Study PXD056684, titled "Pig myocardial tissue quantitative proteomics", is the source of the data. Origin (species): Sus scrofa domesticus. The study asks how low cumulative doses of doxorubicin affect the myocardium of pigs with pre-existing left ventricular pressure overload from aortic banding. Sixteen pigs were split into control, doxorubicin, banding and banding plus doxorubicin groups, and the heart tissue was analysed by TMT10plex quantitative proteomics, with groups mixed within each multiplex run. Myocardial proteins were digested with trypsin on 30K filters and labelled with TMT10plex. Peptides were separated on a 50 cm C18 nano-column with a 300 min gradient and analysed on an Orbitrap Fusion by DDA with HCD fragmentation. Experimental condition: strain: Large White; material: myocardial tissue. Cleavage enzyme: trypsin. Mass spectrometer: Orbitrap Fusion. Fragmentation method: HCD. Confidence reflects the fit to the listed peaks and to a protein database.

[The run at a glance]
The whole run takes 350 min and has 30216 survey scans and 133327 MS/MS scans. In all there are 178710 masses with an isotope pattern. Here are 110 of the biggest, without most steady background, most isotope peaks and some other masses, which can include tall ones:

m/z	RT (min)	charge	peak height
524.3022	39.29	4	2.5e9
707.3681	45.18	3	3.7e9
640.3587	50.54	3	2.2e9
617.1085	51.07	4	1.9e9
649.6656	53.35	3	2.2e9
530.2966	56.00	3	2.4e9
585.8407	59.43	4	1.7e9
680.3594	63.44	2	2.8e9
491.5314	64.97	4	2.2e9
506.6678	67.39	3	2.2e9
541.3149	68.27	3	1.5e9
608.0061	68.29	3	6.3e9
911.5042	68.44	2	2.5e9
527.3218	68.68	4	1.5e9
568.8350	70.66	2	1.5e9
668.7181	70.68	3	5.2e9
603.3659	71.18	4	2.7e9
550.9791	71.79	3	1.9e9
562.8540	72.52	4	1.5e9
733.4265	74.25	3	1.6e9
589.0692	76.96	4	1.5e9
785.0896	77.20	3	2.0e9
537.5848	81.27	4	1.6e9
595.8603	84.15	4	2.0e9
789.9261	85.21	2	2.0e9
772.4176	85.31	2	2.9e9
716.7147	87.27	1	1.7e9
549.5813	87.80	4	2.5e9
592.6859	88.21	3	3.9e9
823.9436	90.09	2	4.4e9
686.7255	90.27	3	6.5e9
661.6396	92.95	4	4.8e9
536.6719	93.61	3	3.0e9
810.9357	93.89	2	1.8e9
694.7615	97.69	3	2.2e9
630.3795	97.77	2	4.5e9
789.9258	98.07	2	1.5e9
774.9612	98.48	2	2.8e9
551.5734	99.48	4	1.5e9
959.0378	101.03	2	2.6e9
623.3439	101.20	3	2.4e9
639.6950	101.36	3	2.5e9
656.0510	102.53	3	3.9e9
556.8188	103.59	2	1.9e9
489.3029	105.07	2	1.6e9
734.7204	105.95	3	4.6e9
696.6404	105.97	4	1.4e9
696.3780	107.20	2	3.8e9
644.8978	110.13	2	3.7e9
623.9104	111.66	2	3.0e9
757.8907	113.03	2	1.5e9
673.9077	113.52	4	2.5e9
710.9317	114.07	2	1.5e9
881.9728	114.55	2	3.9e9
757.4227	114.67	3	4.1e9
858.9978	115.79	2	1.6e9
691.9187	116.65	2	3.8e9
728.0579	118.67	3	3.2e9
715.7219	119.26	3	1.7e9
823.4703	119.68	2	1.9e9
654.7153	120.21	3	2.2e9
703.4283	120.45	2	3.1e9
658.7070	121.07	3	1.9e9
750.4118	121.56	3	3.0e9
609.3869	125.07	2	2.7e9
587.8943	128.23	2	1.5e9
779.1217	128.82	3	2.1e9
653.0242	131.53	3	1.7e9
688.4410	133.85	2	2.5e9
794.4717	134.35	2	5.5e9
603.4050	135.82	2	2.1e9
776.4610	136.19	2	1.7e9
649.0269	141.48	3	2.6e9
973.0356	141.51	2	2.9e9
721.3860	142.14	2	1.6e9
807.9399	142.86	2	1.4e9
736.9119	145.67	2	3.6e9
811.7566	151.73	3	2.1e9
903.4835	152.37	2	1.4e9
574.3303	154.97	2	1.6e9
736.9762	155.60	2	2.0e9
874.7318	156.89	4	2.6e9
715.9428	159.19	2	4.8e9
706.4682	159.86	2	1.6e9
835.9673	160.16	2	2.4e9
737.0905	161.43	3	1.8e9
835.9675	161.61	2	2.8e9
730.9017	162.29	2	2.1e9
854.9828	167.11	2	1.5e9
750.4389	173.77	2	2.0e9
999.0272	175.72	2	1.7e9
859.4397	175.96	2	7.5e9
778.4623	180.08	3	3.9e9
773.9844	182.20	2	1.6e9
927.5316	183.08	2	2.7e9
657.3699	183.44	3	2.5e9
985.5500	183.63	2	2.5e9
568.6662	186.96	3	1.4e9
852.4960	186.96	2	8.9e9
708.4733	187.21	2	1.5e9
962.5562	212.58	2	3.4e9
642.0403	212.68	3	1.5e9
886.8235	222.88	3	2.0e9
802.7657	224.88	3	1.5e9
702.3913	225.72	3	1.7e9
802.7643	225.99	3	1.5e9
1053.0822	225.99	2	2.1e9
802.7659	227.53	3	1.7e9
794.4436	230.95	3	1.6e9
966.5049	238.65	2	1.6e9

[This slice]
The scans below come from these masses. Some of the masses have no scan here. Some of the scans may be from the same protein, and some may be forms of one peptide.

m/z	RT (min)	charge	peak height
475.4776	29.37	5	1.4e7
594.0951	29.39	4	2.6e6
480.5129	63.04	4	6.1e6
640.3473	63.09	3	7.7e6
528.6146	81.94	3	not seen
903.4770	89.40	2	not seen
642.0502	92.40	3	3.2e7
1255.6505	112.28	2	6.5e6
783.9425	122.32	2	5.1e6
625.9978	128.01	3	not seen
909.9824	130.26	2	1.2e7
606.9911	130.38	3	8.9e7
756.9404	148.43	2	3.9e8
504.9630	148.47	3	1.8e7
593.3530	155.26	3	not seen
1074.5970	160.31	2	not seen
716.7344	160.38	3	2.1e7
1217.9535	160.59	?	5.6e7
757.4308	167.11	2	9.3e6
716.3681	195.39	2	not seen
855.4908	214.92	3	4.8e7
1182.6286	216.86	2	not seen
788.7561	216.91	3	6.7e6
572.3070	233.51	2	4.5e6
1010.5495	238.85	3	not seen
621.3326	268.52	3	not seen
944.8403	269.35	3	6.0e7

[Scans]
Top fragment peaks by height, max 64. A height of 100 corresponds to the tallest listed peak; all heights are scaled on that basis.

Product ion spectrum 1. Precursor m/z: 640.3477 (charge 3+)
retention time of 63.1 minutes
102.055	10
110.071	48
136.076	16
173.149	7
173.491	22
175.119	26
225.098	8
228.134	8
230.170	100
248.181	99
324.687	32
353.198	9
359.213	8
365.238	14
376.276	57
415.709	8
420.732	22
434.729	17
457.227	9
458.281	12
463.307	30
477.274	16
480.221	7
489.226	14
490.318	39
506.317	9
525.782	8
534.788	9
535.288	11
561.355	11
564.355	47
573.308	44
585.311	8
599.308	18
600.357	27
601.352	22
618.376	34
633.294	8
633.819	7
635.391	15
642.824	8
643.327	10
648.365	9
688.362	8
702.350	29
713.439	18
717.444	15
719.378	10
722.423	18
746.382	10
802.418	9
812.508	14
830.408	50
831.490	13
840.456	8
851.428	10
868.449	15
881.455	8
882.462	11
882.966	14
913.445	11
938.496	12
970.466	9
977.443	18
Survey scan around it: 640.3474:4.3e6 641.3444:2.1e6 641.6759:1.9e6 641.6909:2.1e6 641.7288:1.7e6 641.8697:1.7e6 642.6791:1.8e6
Best hit: [TMT6plex]-RFDGYISESATSK[TMT6plex]
How sure: very strong
Source protein: Arachidonate--CoA ligase (A0A8D1UR84)
Peak labels:
m/z 376.28: y1
m/z 463.31: y2
m/z 564.36: y3
m/z 635.39: y4
m/z 722.42: y5
m/z 938.50: y7
m/z 648.37: b3
m/z 324.69: b3(2+)
m/z 353.20: b4(2+)
m/z 868.45: b5
m/z 434.73: b5(2+)
m/z 534.79: b7(2+)
m/z 599.31: b8(2+)
m/z 642.82: b9(2+)
m/z 688.36: b4-NH3
m/z 851.43: b5-NH3
m/z 525.78: b7-H2O(2+)
m/z 633.82: b9-H2O(2+)
m/z 840.46: a5
m/z 102.06: imm E
m/z 136.08: imm Y
m/z 230.17: whole tag
m/z 535.29: b7(2+) 13C
m/z 643.33: b9(2+) 13C
Likely interfering peptide: [TMT6plex]-EVDEQM[Oxidation]LNVQNK[TMT6plex] (3+, m/z 641.01): b2 458.28, y2 490.32, b3 573.31, y3 618.38, b4 702.35, y4 717.44, b5 830.41, y5 831.49, b6 977.44

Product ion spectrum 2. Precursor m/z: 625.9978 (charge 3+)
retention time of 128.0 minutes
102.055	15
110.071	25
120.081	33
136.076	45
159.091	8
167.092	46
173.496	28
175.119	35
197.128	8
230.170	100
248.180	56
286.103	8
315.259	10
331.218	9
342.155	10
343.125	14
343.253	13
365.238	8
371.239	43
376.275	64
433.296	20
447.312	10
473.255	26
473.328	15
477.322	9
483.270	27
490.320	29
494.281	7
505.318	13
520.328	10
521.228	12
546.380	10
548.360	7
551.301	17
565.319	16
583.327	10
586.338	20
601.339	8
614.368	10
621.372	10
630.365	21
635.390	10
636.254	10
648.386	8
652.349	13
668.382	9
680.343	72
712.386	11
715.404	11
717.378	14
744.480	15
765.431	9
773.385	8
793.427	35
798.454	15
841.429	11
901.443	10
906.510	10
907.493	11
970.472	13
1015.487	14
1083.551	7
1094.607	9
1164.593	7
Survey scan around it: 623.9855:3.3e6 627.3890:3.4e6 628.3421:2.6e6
Best hit: [TMT6plex]-TYGEILEEFH[Carbamidomethyl]PVR
How sure: strong
Source protein: NADH dehydrogenase [ubiquinone] 1 subunit C2 (NDUFC2, A0A4X1UCN9)
Peak labels:
m/z 175.12: y1
m/z 371.24: y3
m/z 565.32: y4
m/z 712.39: y5
m/z 841.43: y6
m/z 970.47: y7
m/z 1083.55: y8
m/z 773.39: y12(2+)
m/z 331.22: b1
m/z 494.28: b2
m/z 551.30: b3
m/z 680.34: b4
m/z 793.43: b5
m/z 906.51: b6
m/z 1164.59: b8
m/z 652.35: a4
m/z 765.43: a5
m/z 102.06: imm E
m/z 110.07: imm H
m/z 120.08: imm F
m/z 136.08: imm Y
m/z 230.17: whole tag

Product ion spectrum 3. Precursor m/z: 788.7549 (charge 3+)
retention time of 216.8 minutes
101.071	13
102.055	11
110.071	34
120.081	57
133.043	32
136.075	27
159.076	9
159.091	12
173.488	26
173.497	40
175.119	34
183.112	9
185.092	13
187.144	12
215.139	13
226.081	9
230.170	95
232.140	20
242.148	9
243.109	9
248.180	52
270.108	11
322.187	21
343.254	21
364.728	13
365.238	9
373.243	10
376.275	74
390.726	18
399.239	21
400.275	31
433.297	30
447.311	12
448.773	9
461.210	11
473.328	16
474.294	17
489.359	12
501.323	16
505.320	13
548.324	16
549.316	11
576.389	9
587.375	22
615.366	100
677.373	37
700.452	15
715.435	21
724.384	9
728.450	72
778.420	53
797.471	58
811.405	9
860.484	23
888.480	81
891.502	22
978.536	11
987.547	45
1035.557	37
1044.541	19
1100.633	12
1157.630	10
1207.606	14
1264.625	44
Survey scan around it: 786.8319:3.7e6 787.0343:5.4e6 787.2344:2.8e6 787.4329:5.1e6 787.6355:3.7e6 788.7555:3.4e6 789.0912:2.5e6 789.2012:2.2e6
Best hit: [TMT6plex]-GITNLC[Carbamidomethyl]VIGGDGSLTGANIFR
How sure: very strong
Source protein: ATP-dependent 6-phosphofructokinase (A0A480UKG5)
Peak labels:
m/z 175.12: y1
m/z 322.19: y2
m/z 549.32: y4
m/z 677.37: y6
m/z 778.42: y7
m/z 891.50: y8
m/z 978.54: y9
m/z 1035.56: y10
m/z 1207.61: y12
m/z 1264.63: y13
m/z 400.28: b2
m/z 501.32: b3
m/z 615.37: b4
m/z 728.45: b5
m/z 888.48: b6
m/z 987.55: b7
m/z 1100.63: b8
m/z 473.33: a3
m/z 587.38: a4
m/z 700.45: a5
m/z 860.48: a6
m/z 159.08: internal-TG
m/z 187.14: internal-IT-CO
m/z 215.14: internal-IT
m/z 243.11: internal-GAN
m/z 120.08: imm F
m/z 133.04: imm C(cam)
m/z 230.17: whole tag

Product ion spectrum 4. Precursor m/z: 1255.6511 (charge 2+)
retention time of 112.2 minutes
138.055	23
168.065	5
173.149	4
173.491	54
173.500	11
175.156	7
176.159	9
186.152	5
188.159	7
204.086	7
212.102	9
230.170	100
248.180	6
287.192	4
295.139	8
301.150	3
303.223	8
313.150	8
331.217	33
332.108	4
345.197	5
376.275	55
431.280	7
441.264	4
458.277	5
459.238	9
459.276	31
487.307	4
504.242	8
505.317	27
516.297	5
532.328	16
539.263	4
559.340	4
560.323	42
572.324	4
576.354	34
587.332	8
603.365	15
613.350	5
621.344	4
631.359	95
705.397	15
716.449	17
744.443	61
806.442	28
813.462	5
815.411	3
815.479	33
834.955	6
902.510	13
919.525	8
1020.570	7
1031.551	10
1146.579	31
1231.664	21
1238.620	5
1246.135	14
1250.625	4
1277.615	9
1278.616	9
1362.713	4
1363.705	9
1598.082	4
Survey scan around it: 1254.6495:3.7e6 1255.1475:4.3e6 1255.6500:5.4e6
Best hit: unidentified
Part of the spectrum fits: [TMT6plex]-TQTAIASEDMPNTLTEAEK[TMT6plex] (2+, m/z 1254.65): y1 376.28, b2 459.28, y2 505.32, b3 560.32, y3 576.35, b4 631.36, y4 705.40, b5 744.44, y5 806.44, b6 815.48, b7 902.51, y6 919.53, b8 1031.55, b9 1146.58, y10 1362.71

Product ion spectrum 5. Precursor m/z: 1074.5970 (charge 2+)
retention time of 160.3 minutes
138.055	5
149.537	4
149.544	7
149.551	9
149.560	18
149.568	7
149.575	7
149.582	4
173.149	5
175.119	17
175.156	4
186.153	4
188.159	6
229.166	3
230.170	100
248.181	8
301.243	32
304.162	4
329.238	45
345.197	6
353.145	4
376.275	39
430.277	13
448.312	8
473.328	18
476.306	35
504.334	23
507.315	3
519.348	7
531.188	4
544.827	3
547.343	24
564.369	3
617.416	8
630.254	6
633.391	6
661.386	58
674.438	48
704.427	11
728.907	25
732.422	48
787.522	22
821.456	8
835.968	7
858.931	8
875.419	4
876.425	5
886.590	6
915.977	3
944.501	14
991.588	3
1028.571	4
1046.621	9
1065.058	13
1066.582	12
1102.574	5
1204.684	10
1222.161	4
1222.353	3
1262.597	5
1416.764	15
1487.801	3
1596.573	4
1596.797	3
Best hit: [TMT6plex]-VFANAPDSAC[Carbamidomethyl]VIGLQK[TMT6plex]
How sure: very strong
Source protein: ATP-dependent 6-phosphofructokinase (A0A480UKG5)
Peak labels:
m/z 376.28: y1
m/z 504.33: y2
m/z 617.42: y3
m/z 674.44: y4
m/z 787.52: y5
m/z 886.59: y6
m/z 1046.62: y7
m/z 1204.68: y9
m/z 1416.76: y11
m/z 1487.80: y12
m/z 329.24: b1
m/z 476.31: b2
m/z 547.34: b3
m/z 661.39: b4
m/z 732.42: b5
m/z 944.50: b7
m/z 1102.57: b9
m/z 1262.60: b10
m/z 301.24: a1
m/z 448.31: a2
m/z 519.35: a3
m/z 633.39: a4
m/z 704.43: a5
m/z 531.19: internal-PDSAC[Carbamidomethyl]
m/z 630.25: internal-PDSAC[Carbamidomethyl]V
m/z 230.17: whole tag

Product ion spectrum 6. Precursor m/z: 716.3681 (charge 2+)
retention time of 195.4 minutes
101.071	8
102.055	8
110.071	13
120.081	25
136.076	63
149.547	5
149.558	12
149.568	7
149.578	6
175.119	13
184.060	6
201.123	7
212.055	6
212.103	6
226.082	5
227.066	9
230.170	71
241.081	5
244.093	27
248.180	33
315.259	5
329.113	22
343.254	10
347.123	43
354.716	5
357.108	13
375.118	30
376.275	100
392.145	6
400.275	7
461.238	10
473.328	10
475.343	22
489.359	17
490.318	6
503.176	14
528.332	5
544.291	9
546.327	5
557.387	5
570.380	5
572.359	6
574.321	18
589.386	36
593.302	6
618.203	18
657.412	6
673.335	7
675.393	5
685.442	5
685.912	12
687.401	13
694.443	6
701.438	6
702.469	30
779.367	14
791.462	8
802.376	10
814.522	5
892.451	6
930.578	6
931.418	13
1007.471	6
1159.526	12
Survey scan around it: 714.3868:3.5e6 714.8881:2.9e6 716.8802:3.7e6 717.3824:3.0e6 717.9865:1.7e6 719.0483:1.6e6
Best hit: unassigned

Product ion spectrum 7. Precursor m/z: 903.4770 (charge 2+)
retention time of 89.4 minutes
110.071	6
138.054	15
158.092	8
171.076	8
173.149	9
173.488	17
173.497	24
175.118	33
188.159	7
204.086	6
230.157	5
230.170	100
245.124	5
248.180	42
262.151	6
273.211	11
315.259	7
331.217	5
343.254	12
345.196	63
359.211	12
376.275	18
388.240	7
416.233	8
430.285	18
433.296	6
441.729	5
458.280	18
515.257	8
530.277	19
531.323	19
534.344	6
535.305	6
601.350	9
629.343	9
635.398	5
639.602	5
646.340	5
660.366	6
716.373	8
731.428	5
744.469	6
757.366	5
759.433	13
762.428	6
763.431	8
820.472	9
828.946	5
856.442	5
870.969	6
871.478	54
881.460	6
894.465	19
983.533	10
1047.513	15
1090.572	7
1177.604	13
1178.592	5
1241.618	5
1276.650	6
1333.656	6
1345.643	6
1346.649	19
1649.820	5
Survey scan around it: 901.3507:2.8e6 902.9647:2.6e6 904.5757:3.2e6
Best hit: [TMT6plex]-GENVSTTEVEGVLSR
How sure: very strong
Source protein: Arachidonate--CoA ligase (A0A8D1UR84)
Peak labels:
m/z 175.12: y1
m/z 262.15: y2
m/z 531.32: y5
m/z 660.37: y6
m/z 759.43: y7
m/z 1090.57: y10
m/z 1177.60: y11
m/z 416.23: b2
m/z 530.28: b3
m/z 629.34: b4
m/z 716.37: b5
m/z 1047.51: b8
m/z 158.09: y1-NH3
m/z 245.12: y2-NH3
m/z 388.24: a2
m/z 601.35: a4
m/z 894.47: p-H2O(2+)
m/z 230.17: whole tag

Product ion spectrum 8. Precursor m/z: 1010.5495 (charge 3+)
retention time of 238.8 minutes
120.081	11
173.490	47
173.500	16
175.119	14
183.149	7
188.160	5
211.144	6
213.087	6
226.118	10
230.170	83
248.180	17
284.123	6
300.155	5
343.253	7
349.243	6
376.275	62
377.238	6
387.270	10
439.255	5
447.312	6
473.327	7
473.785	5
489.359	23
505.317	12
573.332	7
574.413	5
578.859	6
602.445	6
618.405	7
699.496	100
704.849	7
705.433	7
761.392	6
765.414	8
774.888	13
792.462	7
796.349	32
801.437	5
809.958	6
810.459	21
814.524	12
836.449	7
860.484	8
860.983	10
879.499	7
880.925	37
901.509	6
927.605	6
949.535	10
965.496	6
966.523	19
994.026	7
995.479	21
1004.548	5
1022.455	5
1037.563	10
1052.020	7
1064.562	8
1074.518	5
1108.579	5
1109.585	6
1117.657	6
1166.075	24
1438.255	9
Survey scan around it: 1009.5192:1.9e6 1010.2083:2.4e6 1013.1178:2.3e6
Best hit: [TMT6plex]-FC[Carbamidomethyl]SGDSRPEGLLPDTQLLDPLLK[TMT6plex]
How sure: very strong
Source protein: Arachidonate--CoA ligase (A0A8D1UR84)
Peak labels:
m/z 376.28: y1
m/z 489.36: y2
m/z 602.45: y3
m/z 699.50: y4
m/z 814.52: y5
m/z 927.61: y6
m/z 1117.66: y18(2+)
m/z 377.24: b1
m/z 796.35: b5
m/z 774.89: b12(2+)
m/z 880.93: b14(2+)
m/z 995.48: b16(2+)
m/z 1052.02: b17(2+)
m/z 1166.08: b19(2+)
m/z 1022.46: b7-NH3
m/z 349.24: a1
m/z 1004.55: p-H2O(3+)
m/z 183.15: internal-LP-CO
m/z 211.14: internal-LP
m/z 213.09: internal-PD
m/z 284.12: internal-PEG
m/z 300.16: internal-EGL
m/z 439.26: internal-LLPD
m/z 120.08: imm F
m/z 230.17: whole tag

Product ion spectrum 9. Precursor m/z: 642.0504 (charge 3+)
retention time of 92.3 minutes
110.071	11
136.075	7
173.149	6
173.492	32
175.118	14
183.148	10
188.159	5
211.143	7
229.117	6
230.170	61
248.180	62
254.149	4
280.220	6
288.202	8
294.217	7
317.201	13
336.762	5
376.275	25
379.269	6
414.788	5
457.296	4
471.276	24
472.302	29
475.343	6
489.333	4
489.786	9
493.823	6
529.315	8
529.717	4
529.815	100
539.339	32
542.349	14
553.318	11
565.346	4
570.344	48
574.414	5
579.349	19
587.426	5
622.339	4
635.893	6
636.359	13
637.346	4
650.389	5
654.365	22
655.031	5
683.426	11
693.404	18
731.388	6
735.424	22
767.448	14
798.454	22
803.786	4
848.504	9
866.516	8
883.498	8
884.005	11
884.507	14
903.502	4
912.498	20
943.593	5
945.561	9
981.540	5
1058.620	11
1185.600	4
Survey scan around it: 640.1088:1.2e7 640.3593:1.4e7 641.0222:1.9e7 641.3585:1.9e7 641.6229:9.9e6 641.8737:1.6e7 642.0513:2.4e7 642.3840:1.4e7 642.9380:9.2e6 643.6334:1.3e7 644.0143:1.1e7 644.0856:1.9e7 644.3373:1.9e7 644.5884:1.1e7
Best hit: [TMT6plex]-K[TMT6plex]LGADDVIDYK[TMT6plex]
How sure: very strong
Source protein: NAD(P)H oxidoreductase RTN4IP1, mitochondrial (RTN4IP1, A0A5G2QQI5)
Peak labels:
m/z 376.28: y1
m/z 539.34: y2
m/z 654.37: y3
m/z 767.45: y4
m/z 866.52: y5
m/z 981.54: y6
m/z 587.43: b1
m/z 294.22: b1(2+)
m/z 379.27: b3(2+)
m/z 414.79: b4(2+)
m/z 943.59: b5
m/z 472.30: b5(2+)
m/z 1058.62: b6
m/z 529.82: b6(2+)
m/z 579.35: b7(2+)
m/z 635.89: b8(2+)
m/z 693.40: b9(2+)
m/z 636.36: y3-H2O
m/z 848.50: y5-H2O
m/z 570.34: b7-H2O(2+)
m/z 229.12: internal-ID
m/z 136.08: imm Y
m/z 230.17: whole tag
Likely interfering peptide: [TMT6plex]-SPGVIDNPLVM[Oxidation]HQLR (3+, m/z 641.02): y1 175.12, y2 288.20, b3 471.28, y4 553.32, b5 683.43, b6 798.45, b7 912.50

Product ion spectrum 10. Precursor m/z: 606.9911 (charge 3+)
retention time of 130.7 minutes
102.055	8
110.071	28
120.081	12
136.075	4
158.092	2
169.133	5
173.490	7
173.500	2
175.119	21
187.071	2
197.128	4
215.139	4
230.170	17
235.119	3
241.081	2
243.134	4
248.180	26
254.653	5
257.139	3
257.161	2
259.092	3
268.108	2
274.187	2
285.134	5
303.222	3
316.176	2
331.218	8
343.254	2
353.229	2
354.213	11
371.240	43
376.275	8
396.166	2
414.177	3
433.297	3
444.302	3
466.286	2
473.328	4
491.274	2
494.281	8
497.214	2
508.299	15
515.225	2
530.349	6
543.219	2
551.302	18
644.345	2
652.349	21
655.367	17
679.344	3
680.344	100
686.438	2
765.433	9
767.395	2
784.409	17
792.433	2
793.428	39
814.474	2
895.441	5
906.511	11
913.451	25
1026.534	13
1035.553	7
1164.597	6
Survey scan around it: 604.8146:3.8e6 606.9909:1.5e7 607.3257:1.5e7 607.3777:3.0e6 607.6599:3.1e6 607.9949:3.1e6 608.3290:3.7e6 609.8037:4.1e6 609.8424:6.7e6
Relative to scan 2, the neutral mass is about 57.02 Da lighter. The peaks in common include scan 2's b2, b3, b4, b5, b6, b8, y1 and y3. Shifted by that mass: scan 2's y4 to 508.30, y5 to 655.37, y6 to 784.41, y7 to 913.45, y8 to 1026.53.
Best hit: [TMT6plex]-TYGEILEEFHPVR
How sure: very strong
Source protein: NADH dehydrogenase [ubiquinone] 1 subunit C2 (NDUFC2, A0A4X1UCN9)
Peak labels:
m/z 175.12: y1
m/z 274.19: y2
m/z 371.24: y3
m/z 508.30: y4
m/z 254.65: y4(2+)
m/z 655.37: y5
m/z 784.41: y6
m/z 913.45: y7
m/z 1026.53: y8
m/z 331.22: b1
m/z 494.28: b2
m/z 551.30: b3
m/z 680.34: b4
m/z 793.43: b5
m/z 906.51: b6
m/z 1035.55: b7
m/z 1164.60: b8
m/z 158.09: y1-NH3
m/z 257.16: y2-NH3
m/z 353.23: y3-H2O
m/z 354.21: y3-NH3
m/z 491.27: y4-NH3
m/z 895.44: y7-H2O
m/z 303.22: a1
m/z 466.29: a2
m/z 652.35: a4
m/z 765.43: a5
m/z 169.13: internal-PV-CO
m/z 187.07: internal-GE
m/z 197.13: internal-PV
m/z 215.14: internal-EI-CO
m/z 235.12: internal-HP
m/z 241.08: internal-EE-H2O
m/z 243.13: internal-EI
m/z 257.14: internal-FH-CO
m/z 259.09: internal-EE
m/z 285.13: internal-FH
m/z 396.17: internal-EFH-H2O
m/z 414.18: internal-EFH
m/z 543.22: internal-EEFH
m/z 102.06: imm E
m/z 110.07: imm H
m/z 120.08: imm F
m/z 136.08: imm Y
m/z 230.17: whole tag

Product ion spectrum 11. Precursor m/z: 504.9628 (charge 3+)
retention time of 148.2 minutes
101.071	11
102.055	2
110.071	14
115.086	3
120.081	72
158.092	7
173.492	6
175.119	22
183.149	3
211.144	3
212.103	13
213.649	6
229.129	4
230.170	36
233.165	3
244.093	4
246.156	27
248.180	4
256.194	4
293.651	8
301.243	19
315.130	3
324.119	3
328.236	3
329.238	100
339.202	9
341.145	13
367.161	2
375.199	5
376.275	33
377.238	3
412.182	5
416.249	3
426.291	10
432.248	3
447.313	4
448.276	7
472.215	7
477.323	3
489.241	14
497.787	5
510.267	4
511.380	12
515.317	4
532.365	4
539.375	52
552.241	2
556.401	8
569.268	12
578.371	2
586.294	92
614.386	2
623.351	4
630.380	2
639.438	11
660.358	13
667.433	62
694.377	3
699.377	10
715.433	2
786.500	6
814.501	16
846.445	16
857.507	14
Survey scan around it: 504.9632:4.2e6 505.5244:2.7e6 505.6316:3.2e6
Best hit: [TMT6plex]-VPLQFLPNEAR
How sure: very strong
Source protein: NADH dehydrogenase [ubiquinone] 1 subunit C2 (NDUFC2, A0A4X1UCN9)
Peak labels:
m/z 175.12: y1
m/z 246.16: y2
m/z 375.20: y3
m/z 489.24: y4
m/z 586.29: y5
m/z 293.65: y5(2+)
m/z 699.38: y6
m/z 846.45: y7
m/z 329.24: b1
m/z 426.29: b2
m/z 539.38: b3
m/z 667.43: b4
m/z 814.50: b5
m/z 158.09: y1-NH3
m/z 229.13: y2-NH3
m/z 472.22: y4-NH3
m/z 569.27: y5-NH3
m/z 301.24: a1
m/z 511.38: a3
m/z 639.44: a4
m/z 183.15: internal-PL-CO
m/z 211.14: internal-PL
m/z 212.10: internal-PN
m/z 244.09: internal-NE
m/z 315.13: internal-NEA
m/z 339.20: internal-PLQ
m/z 341.15: internal-PNE
m/z 412.18: internal-PNEA
m/z 101.07: imm Q
m/z 102.06: imm E
m/z 120.08: imm F
m/z 230.17: whole tag

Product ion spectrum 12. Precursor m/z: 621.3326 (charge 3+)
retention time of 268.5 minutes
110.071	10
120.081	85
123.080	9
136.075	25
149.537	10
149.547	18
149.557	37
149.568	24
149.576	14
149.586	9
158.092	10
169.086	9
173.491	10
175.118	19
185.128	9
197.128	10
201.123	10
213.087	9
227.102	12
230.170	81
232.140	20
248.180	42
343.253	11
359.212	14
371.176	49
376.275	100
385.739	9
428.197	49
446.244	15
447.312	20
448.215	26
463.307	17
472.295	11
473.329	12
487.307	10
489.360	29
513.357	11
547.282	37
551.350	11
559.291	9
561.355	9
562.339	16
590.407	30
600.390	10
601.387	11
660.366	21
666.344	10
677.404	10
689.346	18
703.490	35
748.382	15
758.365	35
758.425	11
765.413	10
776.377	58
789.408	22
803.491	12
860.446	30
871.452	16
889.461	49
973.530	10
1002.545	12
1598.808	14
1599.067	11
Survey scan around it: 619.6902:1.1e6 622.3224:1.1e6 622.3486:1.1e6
Best hit: [TMT6plex]-SEWGSLLAELVSEGR
How sure: very strong
Source protein: ATP-dependent 6-phosphofructokinase (A0A480UKG5)
Peak labels:
m/z 175.12: y1
m/z 232.14: y2
m/z 448.22: y4
m/z 547.28: y5
m/z 660.37: y6
m/z 789.41: y7
m/z 860.45: y8
m/z 973.53: y9
m/z 446.24: b2
m/z 689.35: b4
m/z 776.38: b5
m/z 889.46: b6
m/z 1002.55: b7
m/z 158.09: y1-NH3
m/z 758.37: b5-H2O
m/z 871.45: b6-H2O
m/z 748.38: a5
m/z 230.17: whole tag

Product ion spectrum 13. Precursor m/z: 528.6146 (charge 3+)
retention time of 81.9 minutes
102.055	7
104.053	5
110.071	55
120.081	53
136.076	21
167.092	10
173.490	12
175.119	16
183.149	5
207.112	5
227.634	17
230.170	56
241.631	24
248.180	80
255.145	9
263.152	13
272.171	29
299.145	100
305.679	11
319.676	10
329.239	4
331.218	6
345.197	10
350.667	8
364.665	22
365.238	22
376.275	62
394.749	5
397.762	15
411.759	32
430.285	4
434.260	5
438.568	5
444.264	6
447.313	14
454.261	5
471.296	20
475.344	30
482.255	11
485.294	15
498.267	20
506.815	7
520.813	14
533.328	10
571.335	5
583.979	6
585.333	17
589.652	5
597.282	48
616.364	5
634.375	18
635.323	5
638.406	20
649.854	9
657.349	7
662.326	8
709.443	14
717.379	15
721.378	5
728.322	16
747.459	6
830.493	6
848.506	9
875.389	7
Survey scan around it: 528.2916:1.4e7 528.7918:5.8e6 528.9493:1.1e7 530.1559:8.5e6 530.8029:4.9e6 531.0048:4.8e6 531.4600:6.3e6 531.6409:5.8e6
Best hit: [TMT6plex]-DHDMFAYVK[TMT6plex]
How sure: very strong
Source protein: NADH dehydrogenase [ubiquinone] 1 subunit C2 (NDUFC2, A0A4X1UCN9)
Peak labels:
m/z 376.28: y1
m/z 475.34: y2
m/z 638.41: y3
m/z 709.44: y4
m/z 345.20: b1
m/z 482.26: b2
m/z 241.63: b2(2+)
m/z 597.28: b3
m/z 299.15: b3(2+)
m/z 728.32: b4
m/z 364.67: b4(2+)
m/z 875.39: b5
m/z 454.26: a2
m/z 104.05: imm M
m/z 110.07: imm H
m/z 120.08: imm F
m/z 136.08: imm Y
m/z 230.17: whole tag

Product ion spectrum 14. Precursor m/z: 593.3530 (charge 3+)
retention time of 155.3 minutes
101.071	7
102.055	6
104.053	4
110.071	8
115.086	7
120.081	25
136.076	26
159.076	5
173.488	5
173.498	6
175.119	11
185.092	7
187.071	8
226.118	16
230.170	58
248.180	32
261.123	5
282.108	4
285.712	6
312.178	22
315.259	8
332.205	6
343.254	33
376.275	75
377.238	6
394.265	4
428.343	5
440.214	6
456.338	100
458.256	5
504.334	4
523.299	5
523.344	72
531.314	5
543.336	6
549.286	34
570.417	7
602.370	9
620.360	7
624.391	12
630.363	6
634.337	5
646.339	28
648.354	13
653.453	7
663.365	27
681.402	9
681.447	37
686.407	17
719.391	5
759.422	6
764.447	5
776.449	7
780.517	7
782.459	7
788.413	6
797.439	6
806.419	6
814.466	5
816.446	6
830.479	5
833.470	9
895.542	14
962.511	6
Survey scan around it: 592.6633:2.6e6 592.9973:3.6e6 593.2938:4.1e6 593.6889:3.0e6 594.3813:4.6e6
Best hit: [TMT6plex]-LLPQVDTTGTFK[TMT6plex]
How sure: very strong
Source protein: Arachidonate--CoA ligase (A0A8D1UR84)
Peak labels:
m/z 376.28: y1
m/z 523.34: y2
m/z 624.39: y3
m/z 782.46: y5
m/z 343.25: b1
m/z 456.34: b2
m/z 681.45: b4
m/z 780.52: b5
m/z 895.54: b6
m/z 332.21: y4-H2O(2+)
m/z 764.45: y5-H2O
m/z 315.26: a1
m/z 428.34: a2
m/z 653.45: a4
m/z 159.08: internal-TG
m/z 226.12: internal-PQ
m/z 440.21: internal-PQVD
m/z 101.07: imm Q
m/z 120.08: imm F
m/z 230.17: whole tag

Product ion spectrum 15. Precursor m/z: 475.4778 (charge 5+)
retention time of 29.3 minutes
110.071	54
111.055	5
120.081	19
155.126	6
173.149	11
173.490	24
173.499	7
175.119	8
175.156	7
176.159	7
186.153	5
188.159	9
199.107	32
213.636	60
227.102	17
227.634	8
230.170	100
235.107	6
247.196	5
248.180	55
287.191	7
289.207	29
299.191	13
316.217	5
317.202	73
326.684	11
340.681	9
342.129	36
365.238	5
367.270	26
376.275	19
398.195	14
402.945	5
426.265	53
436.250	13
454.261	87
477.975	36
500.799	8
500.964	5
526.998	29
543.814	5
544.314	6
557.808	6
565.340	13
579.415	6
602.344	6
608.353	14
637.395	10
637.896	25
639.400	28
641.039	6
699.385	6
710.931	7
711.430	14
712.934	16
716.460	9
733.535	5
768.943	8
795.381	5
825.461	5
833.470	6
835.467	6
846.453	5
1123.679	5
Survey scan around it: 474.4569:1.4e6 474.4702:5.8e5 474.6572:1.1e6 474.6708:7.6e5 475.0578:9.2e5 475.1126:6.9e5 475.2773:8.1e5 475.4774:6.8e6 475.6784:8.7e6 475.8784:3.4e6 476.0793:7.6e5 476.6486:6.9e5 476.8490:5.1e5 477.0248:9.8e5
Best hit: [TMT6plex]-SHPEDFPEK[TMT6plex]DK[TMT6plex]K[TMT6plex]
How sure: very strong
Source protein: NADH dehydrogenase [ubiquinone] 1 subunit C2 (NDUFC2, A0A4X1UCN9)
Peak labels:
m/z 376.28: y1
m/z 733.54: y2
m/z 367.27: y2(2+)
m/z 716.46: y6(2+)
m/z 477.98: y6(3+)
m/z 527.00: y7(3+)
m/z 565.34: y8(3+)
m/z 608.35: y9(3+)
m/z 317.20: b1
m/z 454.26: b2
m/z 227.63: b2(2+)
m/z 340.68: b4(2+)
m/z 795.38: b5
m/z 398.20: b5(2+)
m/z 436.25: b2-H2O
m/z 289.21: a1
m/z 426.27: a2
m/z 199.11: internal-PE-CO
m/z 227.10: internal-PE
m/z 342.13: internal-PED
m/z 699.39: internal-PEK[TMT6plex]D
m/z 110.07: imm H
m/z 120.08: imm F
m/z 230.17: whole tag

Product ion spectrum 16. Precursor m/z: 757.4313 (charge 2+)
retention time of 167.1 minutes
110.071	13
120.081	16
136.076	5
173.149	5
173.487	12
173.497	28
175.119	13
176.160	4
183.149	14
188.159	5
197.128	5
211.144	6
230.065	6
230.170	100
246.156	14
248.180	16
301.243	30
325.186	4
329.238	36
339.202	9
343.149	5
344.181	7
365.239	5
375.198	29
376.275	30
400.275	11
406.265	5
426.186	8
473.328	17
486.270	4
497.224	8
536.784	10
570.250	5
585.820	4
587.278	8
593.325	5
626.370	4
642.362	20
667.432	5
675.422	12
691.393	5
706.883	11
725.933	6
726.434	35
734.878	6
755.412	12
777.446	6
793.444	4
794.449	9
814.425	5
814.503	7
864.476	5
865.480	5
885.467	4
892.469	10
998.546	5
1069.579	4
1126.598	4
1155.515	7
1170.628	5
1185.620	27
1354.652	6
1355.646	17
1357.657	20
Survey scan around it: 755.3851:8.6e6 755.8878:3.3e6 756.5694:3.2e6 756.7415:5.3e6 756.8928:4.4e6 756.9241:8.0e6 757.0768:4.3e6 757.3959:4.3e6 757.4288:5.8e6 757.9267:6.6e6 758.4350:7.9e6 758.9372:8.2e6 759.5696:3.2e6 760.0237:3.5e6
Relative to scan 11, the neutral mass is about 0.98 Da heavier. The peaks in common include scan 11's b1, b4, b5, y1, y2 and y3. Shifted by that mass: that scan's y5 to 587.28.
Best hit: [TMT6plex]-VPLQFLPN[Deamidated]EAR
How sure: very strong
Source protein: NADH dehydrogenase [ubiquinone] 1 subunit C2 (NDUFC2, A0A4X1UCN9)
Peak labels:
m/z 175.12: y1
m/z 246.16: y2
m/z 375.20: y3
m/z 587.28: y5
m/z 1185.62: y10
m/z 329.24: b1
m/z 667.43: b4
m/z 814.50: b5
m/z 570.25: y5-NH3
m/z 301.24: a1
m/z 339.20: internal-PLQ
m/z 486.27: internal-PLQF
m/z 120.08: imm F
m/z 230.17: whole tag

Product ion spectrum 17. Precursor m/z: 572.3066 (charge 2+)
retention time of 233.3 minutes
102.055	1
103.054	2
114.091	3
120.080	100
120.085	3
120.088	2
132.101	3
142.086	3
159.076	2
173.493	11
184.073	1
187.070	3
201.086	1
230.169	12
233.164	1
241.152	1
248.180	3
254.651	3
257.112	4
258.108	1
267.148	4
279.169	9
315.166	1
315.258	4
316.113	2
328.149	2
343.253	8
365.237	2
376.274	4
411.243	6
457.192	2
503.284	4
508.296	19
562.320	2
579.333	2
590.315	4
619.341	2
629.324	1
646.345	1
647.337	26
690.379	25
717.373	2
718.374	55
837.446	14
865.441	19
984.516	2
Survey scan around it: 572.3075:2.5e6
Best hit: [TMT6plex]-IC[Carbamidomethyl]SGAFFL
How sure: very strong
Source protein: Arachidonate--CoA ligase (A0A8D1UR84)
Peak labels:
m/z 132.10: y1
m/z 279.17: y2
m/z 343.25: b1
m/z 503.28: b2
m/z 590.32: b3
m/z 647.34: b4
m/z 718.37: b5
m/z 865.44: b6
m/z 114.09: y1-H2O
m/z 629.32: b4-H2O
m/z 315.26: a1
m/z 562.32: a3
m/z 619.34: a4
m/z 690.38: a5
m/z 837.45: a6
m/z 120.08: imm F
m/z 230.17: whole tag

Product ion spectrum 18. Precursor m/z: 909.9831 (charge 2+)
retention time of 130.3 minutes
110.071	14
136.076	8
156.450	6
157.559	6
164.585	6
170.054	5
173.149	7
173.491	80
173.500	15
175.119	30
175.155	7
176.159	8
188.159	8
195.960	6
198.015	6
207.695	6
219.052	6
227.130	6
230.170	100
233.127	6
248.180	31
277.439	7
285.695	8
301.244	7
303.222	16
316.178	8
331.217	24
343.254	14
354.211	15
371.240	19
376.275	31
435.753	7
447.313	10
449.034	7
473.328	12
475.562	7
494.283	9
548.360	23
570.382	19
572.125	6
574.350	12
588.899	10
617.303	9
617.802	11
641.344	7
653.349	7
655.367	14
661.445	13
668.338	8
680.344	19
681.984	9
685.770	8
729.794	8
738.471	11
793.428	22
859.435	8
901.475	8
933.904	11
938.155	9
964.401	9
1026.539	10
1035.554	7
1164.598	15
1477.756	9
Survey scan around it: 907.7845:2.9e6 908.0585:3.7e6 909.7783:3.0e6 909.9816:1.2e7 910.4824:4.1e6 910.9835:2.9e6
Same neutral mass as scan 10, in a different charge state and at about the same time. Shared peaks include that scan's b4, b5, b7, b8, y1, y3, y5 and y8.
Best hit: [TMT6plex]-TYGEILEEFHPVR
How sure: very strong
Source protein: NADH dehydrogenase [ubiquinone] 1 subunit C2 (NDUFC2, A0A4X1UCN9)
Peak labels:
m/z 175.12: y1
m/z 371.24: y3
m/z 655.37: y5
m/z 1026.54: y8
m/z 331.22: b1
m/z 494.28: b2
m/z 680.34: b4
m/z 793.43: b5
m/z 1035.55: b7
m/z 1164.60: b8
m/z 354.21: y3-NH3
m/z 303.22: a1
m/z 901.48: p-NH3(2+)
m/z 110.07: imm H
m/z 136.08: imm Y
m/z 230.17: whole tag

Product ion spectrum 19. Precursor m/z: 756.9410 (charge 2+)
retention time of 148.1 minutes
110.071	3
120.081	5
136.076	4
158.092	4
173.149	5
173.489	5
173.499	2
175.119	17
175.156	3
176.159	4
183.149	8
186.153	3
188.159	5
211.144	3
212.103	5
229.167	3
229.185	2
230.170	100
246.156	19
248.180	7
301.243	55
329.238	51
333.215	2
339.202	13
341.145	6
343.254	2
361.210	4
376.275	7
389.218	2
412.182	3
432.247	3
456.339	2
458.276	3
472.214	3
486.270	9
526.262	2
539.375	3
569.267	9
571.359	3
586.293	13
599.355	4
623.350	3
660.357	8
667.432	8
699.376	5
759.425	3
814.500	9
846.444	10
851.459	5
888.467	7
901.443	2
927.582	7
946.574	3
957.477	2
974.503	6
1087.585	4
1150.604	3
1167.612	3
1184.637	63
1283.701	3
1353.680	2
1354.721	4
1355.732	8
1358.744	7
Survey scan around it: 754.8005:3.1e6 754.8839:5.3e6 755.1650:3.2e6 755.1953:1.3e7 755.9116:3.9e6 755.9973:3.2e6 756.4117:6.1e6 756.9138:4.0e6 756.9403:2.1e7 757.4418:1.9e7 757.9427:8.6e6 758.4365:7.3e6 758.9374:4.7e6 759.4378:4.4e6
Same neutral mass as scan 11, in a different charge state and at about the same time. The peaks in common include that scan's b3, b4, b5, y1, y2, y5, y6 and y7.
Best hit: [TMT6plex]-VPLQFLPNEAR
How sure: very strong
Source protein: NADH dehydrogenase [ubiquinone] 1 subunit C2 (NDUFC2, A0A4X1UCN9)
Peak labels:
m/z 175.12: y1
m/z 246.16: y2
m/z 586.29: y5
m/z 699.38: y6
m/z 846.44: y7
m/z 974.50: y8
m/z 1087.59: y9
m/z 1184.64: y10
m/z 329.24: b1
m/z 539.38: b3
m/z 667.43: b4
m/z 814.50: b5
m/z 927.58: b6
m/z 158.09: y1-NH3
m/z 472.21: y4-NH3
m/z 569.27: y5-NH3
m/z 957.48: y8-NH3
m/z 1167.61: y10-NH3
m/z 301.24: a1
m/z 183.15: internal-PL-CO
m/z 211.14: internal-PL
m/z 212.10: internal-PN
m/z 339.20: internal-PLQ
m/z 341.15: internal-PNE
m/z 389.22: internal-LQF
m/z 412.18: internal-PNEA
m/z 486.27: internal-PLQF
m/z 599.36: internal-PLQFL
m/z 120.08: imm F
m/z 230.17: whole tag
Likely interfering peptide: [TMT6plex]-MALDVEIATYR (2+, m/z 755.91): b2 432.25, y5 623.35, b4 660.36, b5 759.43, y7 851.46, b6 888.47, y10 1150.60

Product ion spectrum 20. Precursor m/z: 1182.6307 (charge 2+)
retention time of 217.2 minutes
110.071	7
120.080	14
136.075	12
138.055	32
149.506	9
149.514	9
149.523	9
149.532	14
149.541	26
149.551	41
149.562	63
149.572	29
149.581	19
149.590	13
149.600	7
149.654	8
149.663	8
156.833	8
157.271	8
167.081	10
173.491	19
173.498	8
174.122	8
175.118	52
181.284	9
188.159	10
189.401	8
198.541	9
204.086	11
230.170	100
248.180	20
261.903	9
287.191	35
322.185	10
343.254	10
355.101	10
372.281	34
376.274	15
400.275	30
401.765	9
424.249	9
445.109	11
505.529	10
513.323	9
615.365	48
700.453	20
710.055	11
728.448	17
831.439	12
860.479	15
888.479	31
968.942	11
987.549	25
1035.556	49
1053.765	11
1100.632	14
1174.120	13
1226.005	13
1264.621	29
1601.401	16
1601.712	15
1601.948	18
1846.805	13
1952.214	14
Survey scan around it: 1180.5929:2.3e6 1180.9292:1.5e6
The same neutral mass as scan 3, in a different charge state and at about the same time. Shared peaks include that scan's b5, b6, b7, b8, y1, y2, y10 and y13.
Best hit: [TMT6plex]-GITNLC[Carbamidomethyl]VIGGDGSLTGANIFR
How sure: very strong
Source protein: ATP-dependent 6-phosphofructokinase (A0A480UKG5)
Peak labels:
m/z 175.12: y1
m/z 322.19: y2
m/z 1035.56: y10
m/z 1264.62: y13
m/z 287.19: b1
m/z 400.28: b2
m/z 615.37: b4
m/z 728.45: b5
m/z 888.48: b6
m/z 987.55: b7
m/z 1100.63: b8
m/z 372.28: a2
m/z 700.45: a5
m/z 860.48: a6
m/z 1174.12: p-NH3(2+)
m/z 120.08: imm F
m/z 230.17: whole tag

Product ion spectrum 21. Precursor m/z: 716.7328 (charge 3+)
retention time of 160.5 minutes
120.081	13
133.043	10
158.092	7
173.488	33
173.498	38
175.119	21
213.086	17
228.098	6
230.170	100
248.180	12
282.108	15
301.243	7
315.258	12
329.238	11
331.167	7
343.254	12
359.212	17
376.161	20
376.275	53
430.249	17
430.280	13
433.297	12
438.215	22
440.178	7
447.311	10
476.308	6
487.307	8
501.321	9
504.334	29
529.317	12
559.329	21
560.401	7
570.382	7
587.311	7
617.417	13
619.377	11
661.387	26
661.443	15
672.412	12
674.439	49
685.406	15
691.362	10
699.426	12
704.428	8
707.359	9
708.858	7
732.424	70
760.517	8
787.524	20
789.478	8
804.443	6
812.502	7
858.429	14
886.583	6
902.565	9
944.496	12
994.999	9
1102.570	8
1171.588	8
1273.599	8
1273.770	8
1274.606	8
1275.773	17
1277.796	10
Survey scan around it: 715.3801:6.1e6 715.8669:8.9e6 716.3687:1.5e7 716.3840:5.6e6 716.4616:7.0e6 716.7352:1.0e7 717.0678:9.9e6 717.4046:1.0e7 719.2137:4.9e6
The same neutral mass as scan 5, in a different charge state and at about the same time. The peaks in common include that scan's b7, b9, y1, y2, y3, y4, y5 and y6.
Best hit: [TMT6plex]-VFANAPDSAC[Carbamidomethyl]VIGLQK[TMT6plex]
How sure: very strong
Source protein: ATP-dependent 6-phosphofructokinase (A0A480UKG5)
Peak labels:
m/z 376.28: y1
m/z 504.33: y2
m/z 617.42: y3
m/z 674.44: y4
m/z 787.52: y5
m/z 886.58: y6
m/z 559.33: y8(2+)
m/z 329.24: b1
m/z 476.31: b2
m/z 661.39: b4
m/z 732.42: b5
m/z 944.50: b7
m/z 1102.57: b9
m/z 487.31: y2-NH3
m/z 301.24: a1
m/z 704.43: a5
m/z 120.08: imm F
m/z 133.04: imm C(cam)
m/z 230.17: whole tag

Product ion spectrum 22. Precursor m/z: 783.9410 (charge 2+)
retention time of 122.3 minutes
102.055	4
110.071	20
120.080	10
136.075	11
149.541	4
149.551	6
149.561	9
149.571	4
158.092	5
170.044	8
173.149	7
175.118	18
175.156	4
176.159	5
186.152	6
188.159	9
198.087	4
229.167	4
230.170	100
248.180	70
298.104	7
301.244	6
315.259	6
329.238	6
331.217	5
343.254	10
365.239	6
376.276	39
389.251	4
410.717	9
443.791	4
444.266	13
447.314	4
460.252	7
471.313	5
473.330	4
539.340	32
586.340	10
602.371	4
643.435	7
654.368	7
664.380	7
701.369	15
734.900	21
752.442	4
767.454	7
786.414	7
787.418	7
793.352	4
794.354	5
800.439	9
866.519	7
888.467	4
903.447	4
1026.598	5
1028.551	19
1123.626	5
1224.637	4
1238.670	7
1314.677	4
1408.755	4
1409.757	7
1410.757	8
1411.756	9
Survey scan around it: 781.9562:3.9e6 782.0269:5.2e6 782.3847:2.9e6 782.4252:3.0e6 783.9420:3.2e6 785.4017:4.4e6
Against scan 9, this peptide measures about 357.26 Da lighter. Shared peaks include that scan's y1, y2, y3, y4 and y5. Moved by the same mass: scan 9's b5 to 586.34 (b4 here), b6 to 701.37 (b5 here).
Best hit: [TMT6plex]-LGADDVIDYK[TMT6plex]
How sure: very strong
Source protein: NAD(P)H oxidoreductase RTN4IP1, mitochondrial (RTN4IP1, A0A5G2QQI5)
Peak labels:
m/z 376.28: y1
m/z 539.34: y2
m/z 654.37: y3
m/z 767.45: y4
m/z 866.52: y5
m/z 1224.64: y9
m/z 343.25: b1
m/z 471.31: b3
m/z 586.34: b4
m/z 701.37: b5
m/z 800.44: b6
m/z 1028.55: b8
m/z 315.26: a1
m/z 136.08: imm Y
m/z 230.17: whole tag

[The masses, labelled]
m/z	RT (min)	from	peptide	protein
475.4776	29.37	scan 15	[TMT6plex]-SHPEDFPEK[TMT6plex]DK[TMT6plex]K[TMT6plex]	NDUFC2
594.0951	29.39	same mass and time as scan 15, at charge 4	[TMT6plex]-SHPEDFPEK[TMT6plex]DK[TMT6plex]K[TMT6plex]	NDUFC2
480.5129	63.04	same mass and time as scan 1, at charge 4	[TMT6plex]-RFDGYISESATSK[TMT6plex]	Arachidonate--CoA ligase (A0A8D1UR84)
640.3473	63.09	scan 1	[TMT6plex]-RFDGYISESATSK[TMT6plex]	Arachidonate--CoA ligase (A0A8D1UR84)
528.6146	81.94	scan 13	[TMT6plex]-DHDMFAYVK[TMT6plex]	NDUFC2
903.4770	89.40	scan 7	[TMT6plex]-GENVSTTEVEGVLSR	Arachidonate--CoA ligase (A0A8D1UR84)
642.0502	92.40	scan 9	[TMT6plex]-K[TMT6plex]LGADDVIDYK[TMT6plex]	RTN4IP1
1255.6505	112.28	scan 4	unknown	-
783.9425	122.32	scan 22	[TMT6plex]-LGADDVIDYK[TMT6plex]	RTN4IP1
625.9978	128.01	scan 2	[TMT6plex]-TYGEILEEFH[Carbamidomethyl]PVR	NDUFC2
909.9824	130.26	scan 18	[TMT6plex]-TYGEILEEFHPVR	NDUFC2
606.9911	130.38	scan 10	[TMT6plex]-TYGEILEEFHPVR	NDUFC2
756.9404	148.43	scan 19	[TMT6plex]-VPLQFLPNEAR	NDUFC2
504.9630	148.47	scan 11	[TMT6plex]-VPLQFLPNEAR	NDUFC2
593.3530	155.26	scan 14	[TMT6plex]-LLPQVDTTGTFK[TMT6plex]	Arachidonate--CoA ligase (A0A8D1UR84)
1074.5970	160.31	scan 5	[TMT6plex]-VFANAPDSAC[Carbamidomethyl]VIGLQK[TMT6plex]	ATP-dependent 6-phosphofructokinase (A0A480UKG5)
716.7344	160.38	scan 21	[TMT6plex]-VFANAPDSAC[Carbamidomethyl]VIGLQK[TMT6plex]	ATP-dependent 6-phosphofructokinase (A0A480UKG5)
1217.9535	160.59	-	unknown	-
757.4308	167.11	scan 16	[TMT6plex]-VPLQFLPN[Deamidated]EAR	NDUFC2
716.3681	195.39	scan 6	unknown	-
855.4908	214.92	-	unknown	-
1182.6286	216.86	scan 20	[TMT6plex]-GITNLC[Carbamidomethyl]VIGGDGSLTGANIFR	ATP-dependent 6-phosphofructokinase (A0A480UKG5)
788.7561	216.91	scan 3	[TMT6plex]-GITNLC[Carbamidomethyl]VIGGDGSLTGANIFR	ATP-dependent 6-phosphofructokinase (A0A480UKG5)
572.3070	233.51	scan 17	[TMT6plex]-IC[Carbamidomethyl]SGAFFL	Arachidonate--CoA ligase (A0A8D1UR84)
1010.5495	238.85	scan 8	[TMT6plex]-FC[Carbamidomethyl]SGDSRPEGLLPDTQLLDPLLK[TMT6plex]	Arachidonate--CoA ligase (A0A8D1UR84)
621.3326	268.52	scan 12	[TMT6plex]-SEWGSLLAELVSEGR	ATP-dependent 6-phosphofructokinase (A0A480UKG5)
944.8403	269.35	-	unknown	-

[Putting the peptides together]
- Scans 1, 7, 8, 14 and 17: 5 peptides of Arachidonate--CoA ligase (A0A8D1UR84). These scans cover residues 220-242, 479-491, 533-547, 604-615 and 656-663 of its 663 residues.
- Scans 2, 10, 11, 13, 15, 16, 18 and 19: 4 peptides of NADH dehydrogenase [ubiquinone] 1 subunit C2 (NDUFC2, A0A4X1UCN9). These scans cover residues 11-21 and 89-122 of its 122 residues.
- Scans 3, 5, 12, 20 and 21: 3 peptides of ATP-dependent 6-phosphofructokinase (A0A480UKG5). These scans cover residues 109-144 and 699-714 of its 780 residues.
- Scans 9 and 22: 2 peptides of NAD(P)H oxidoreductase RTN4IP1, mitochondrial (RTN4IP1, A0A5G2QQI5). These scans cover residues 246-256 of its 476 residues.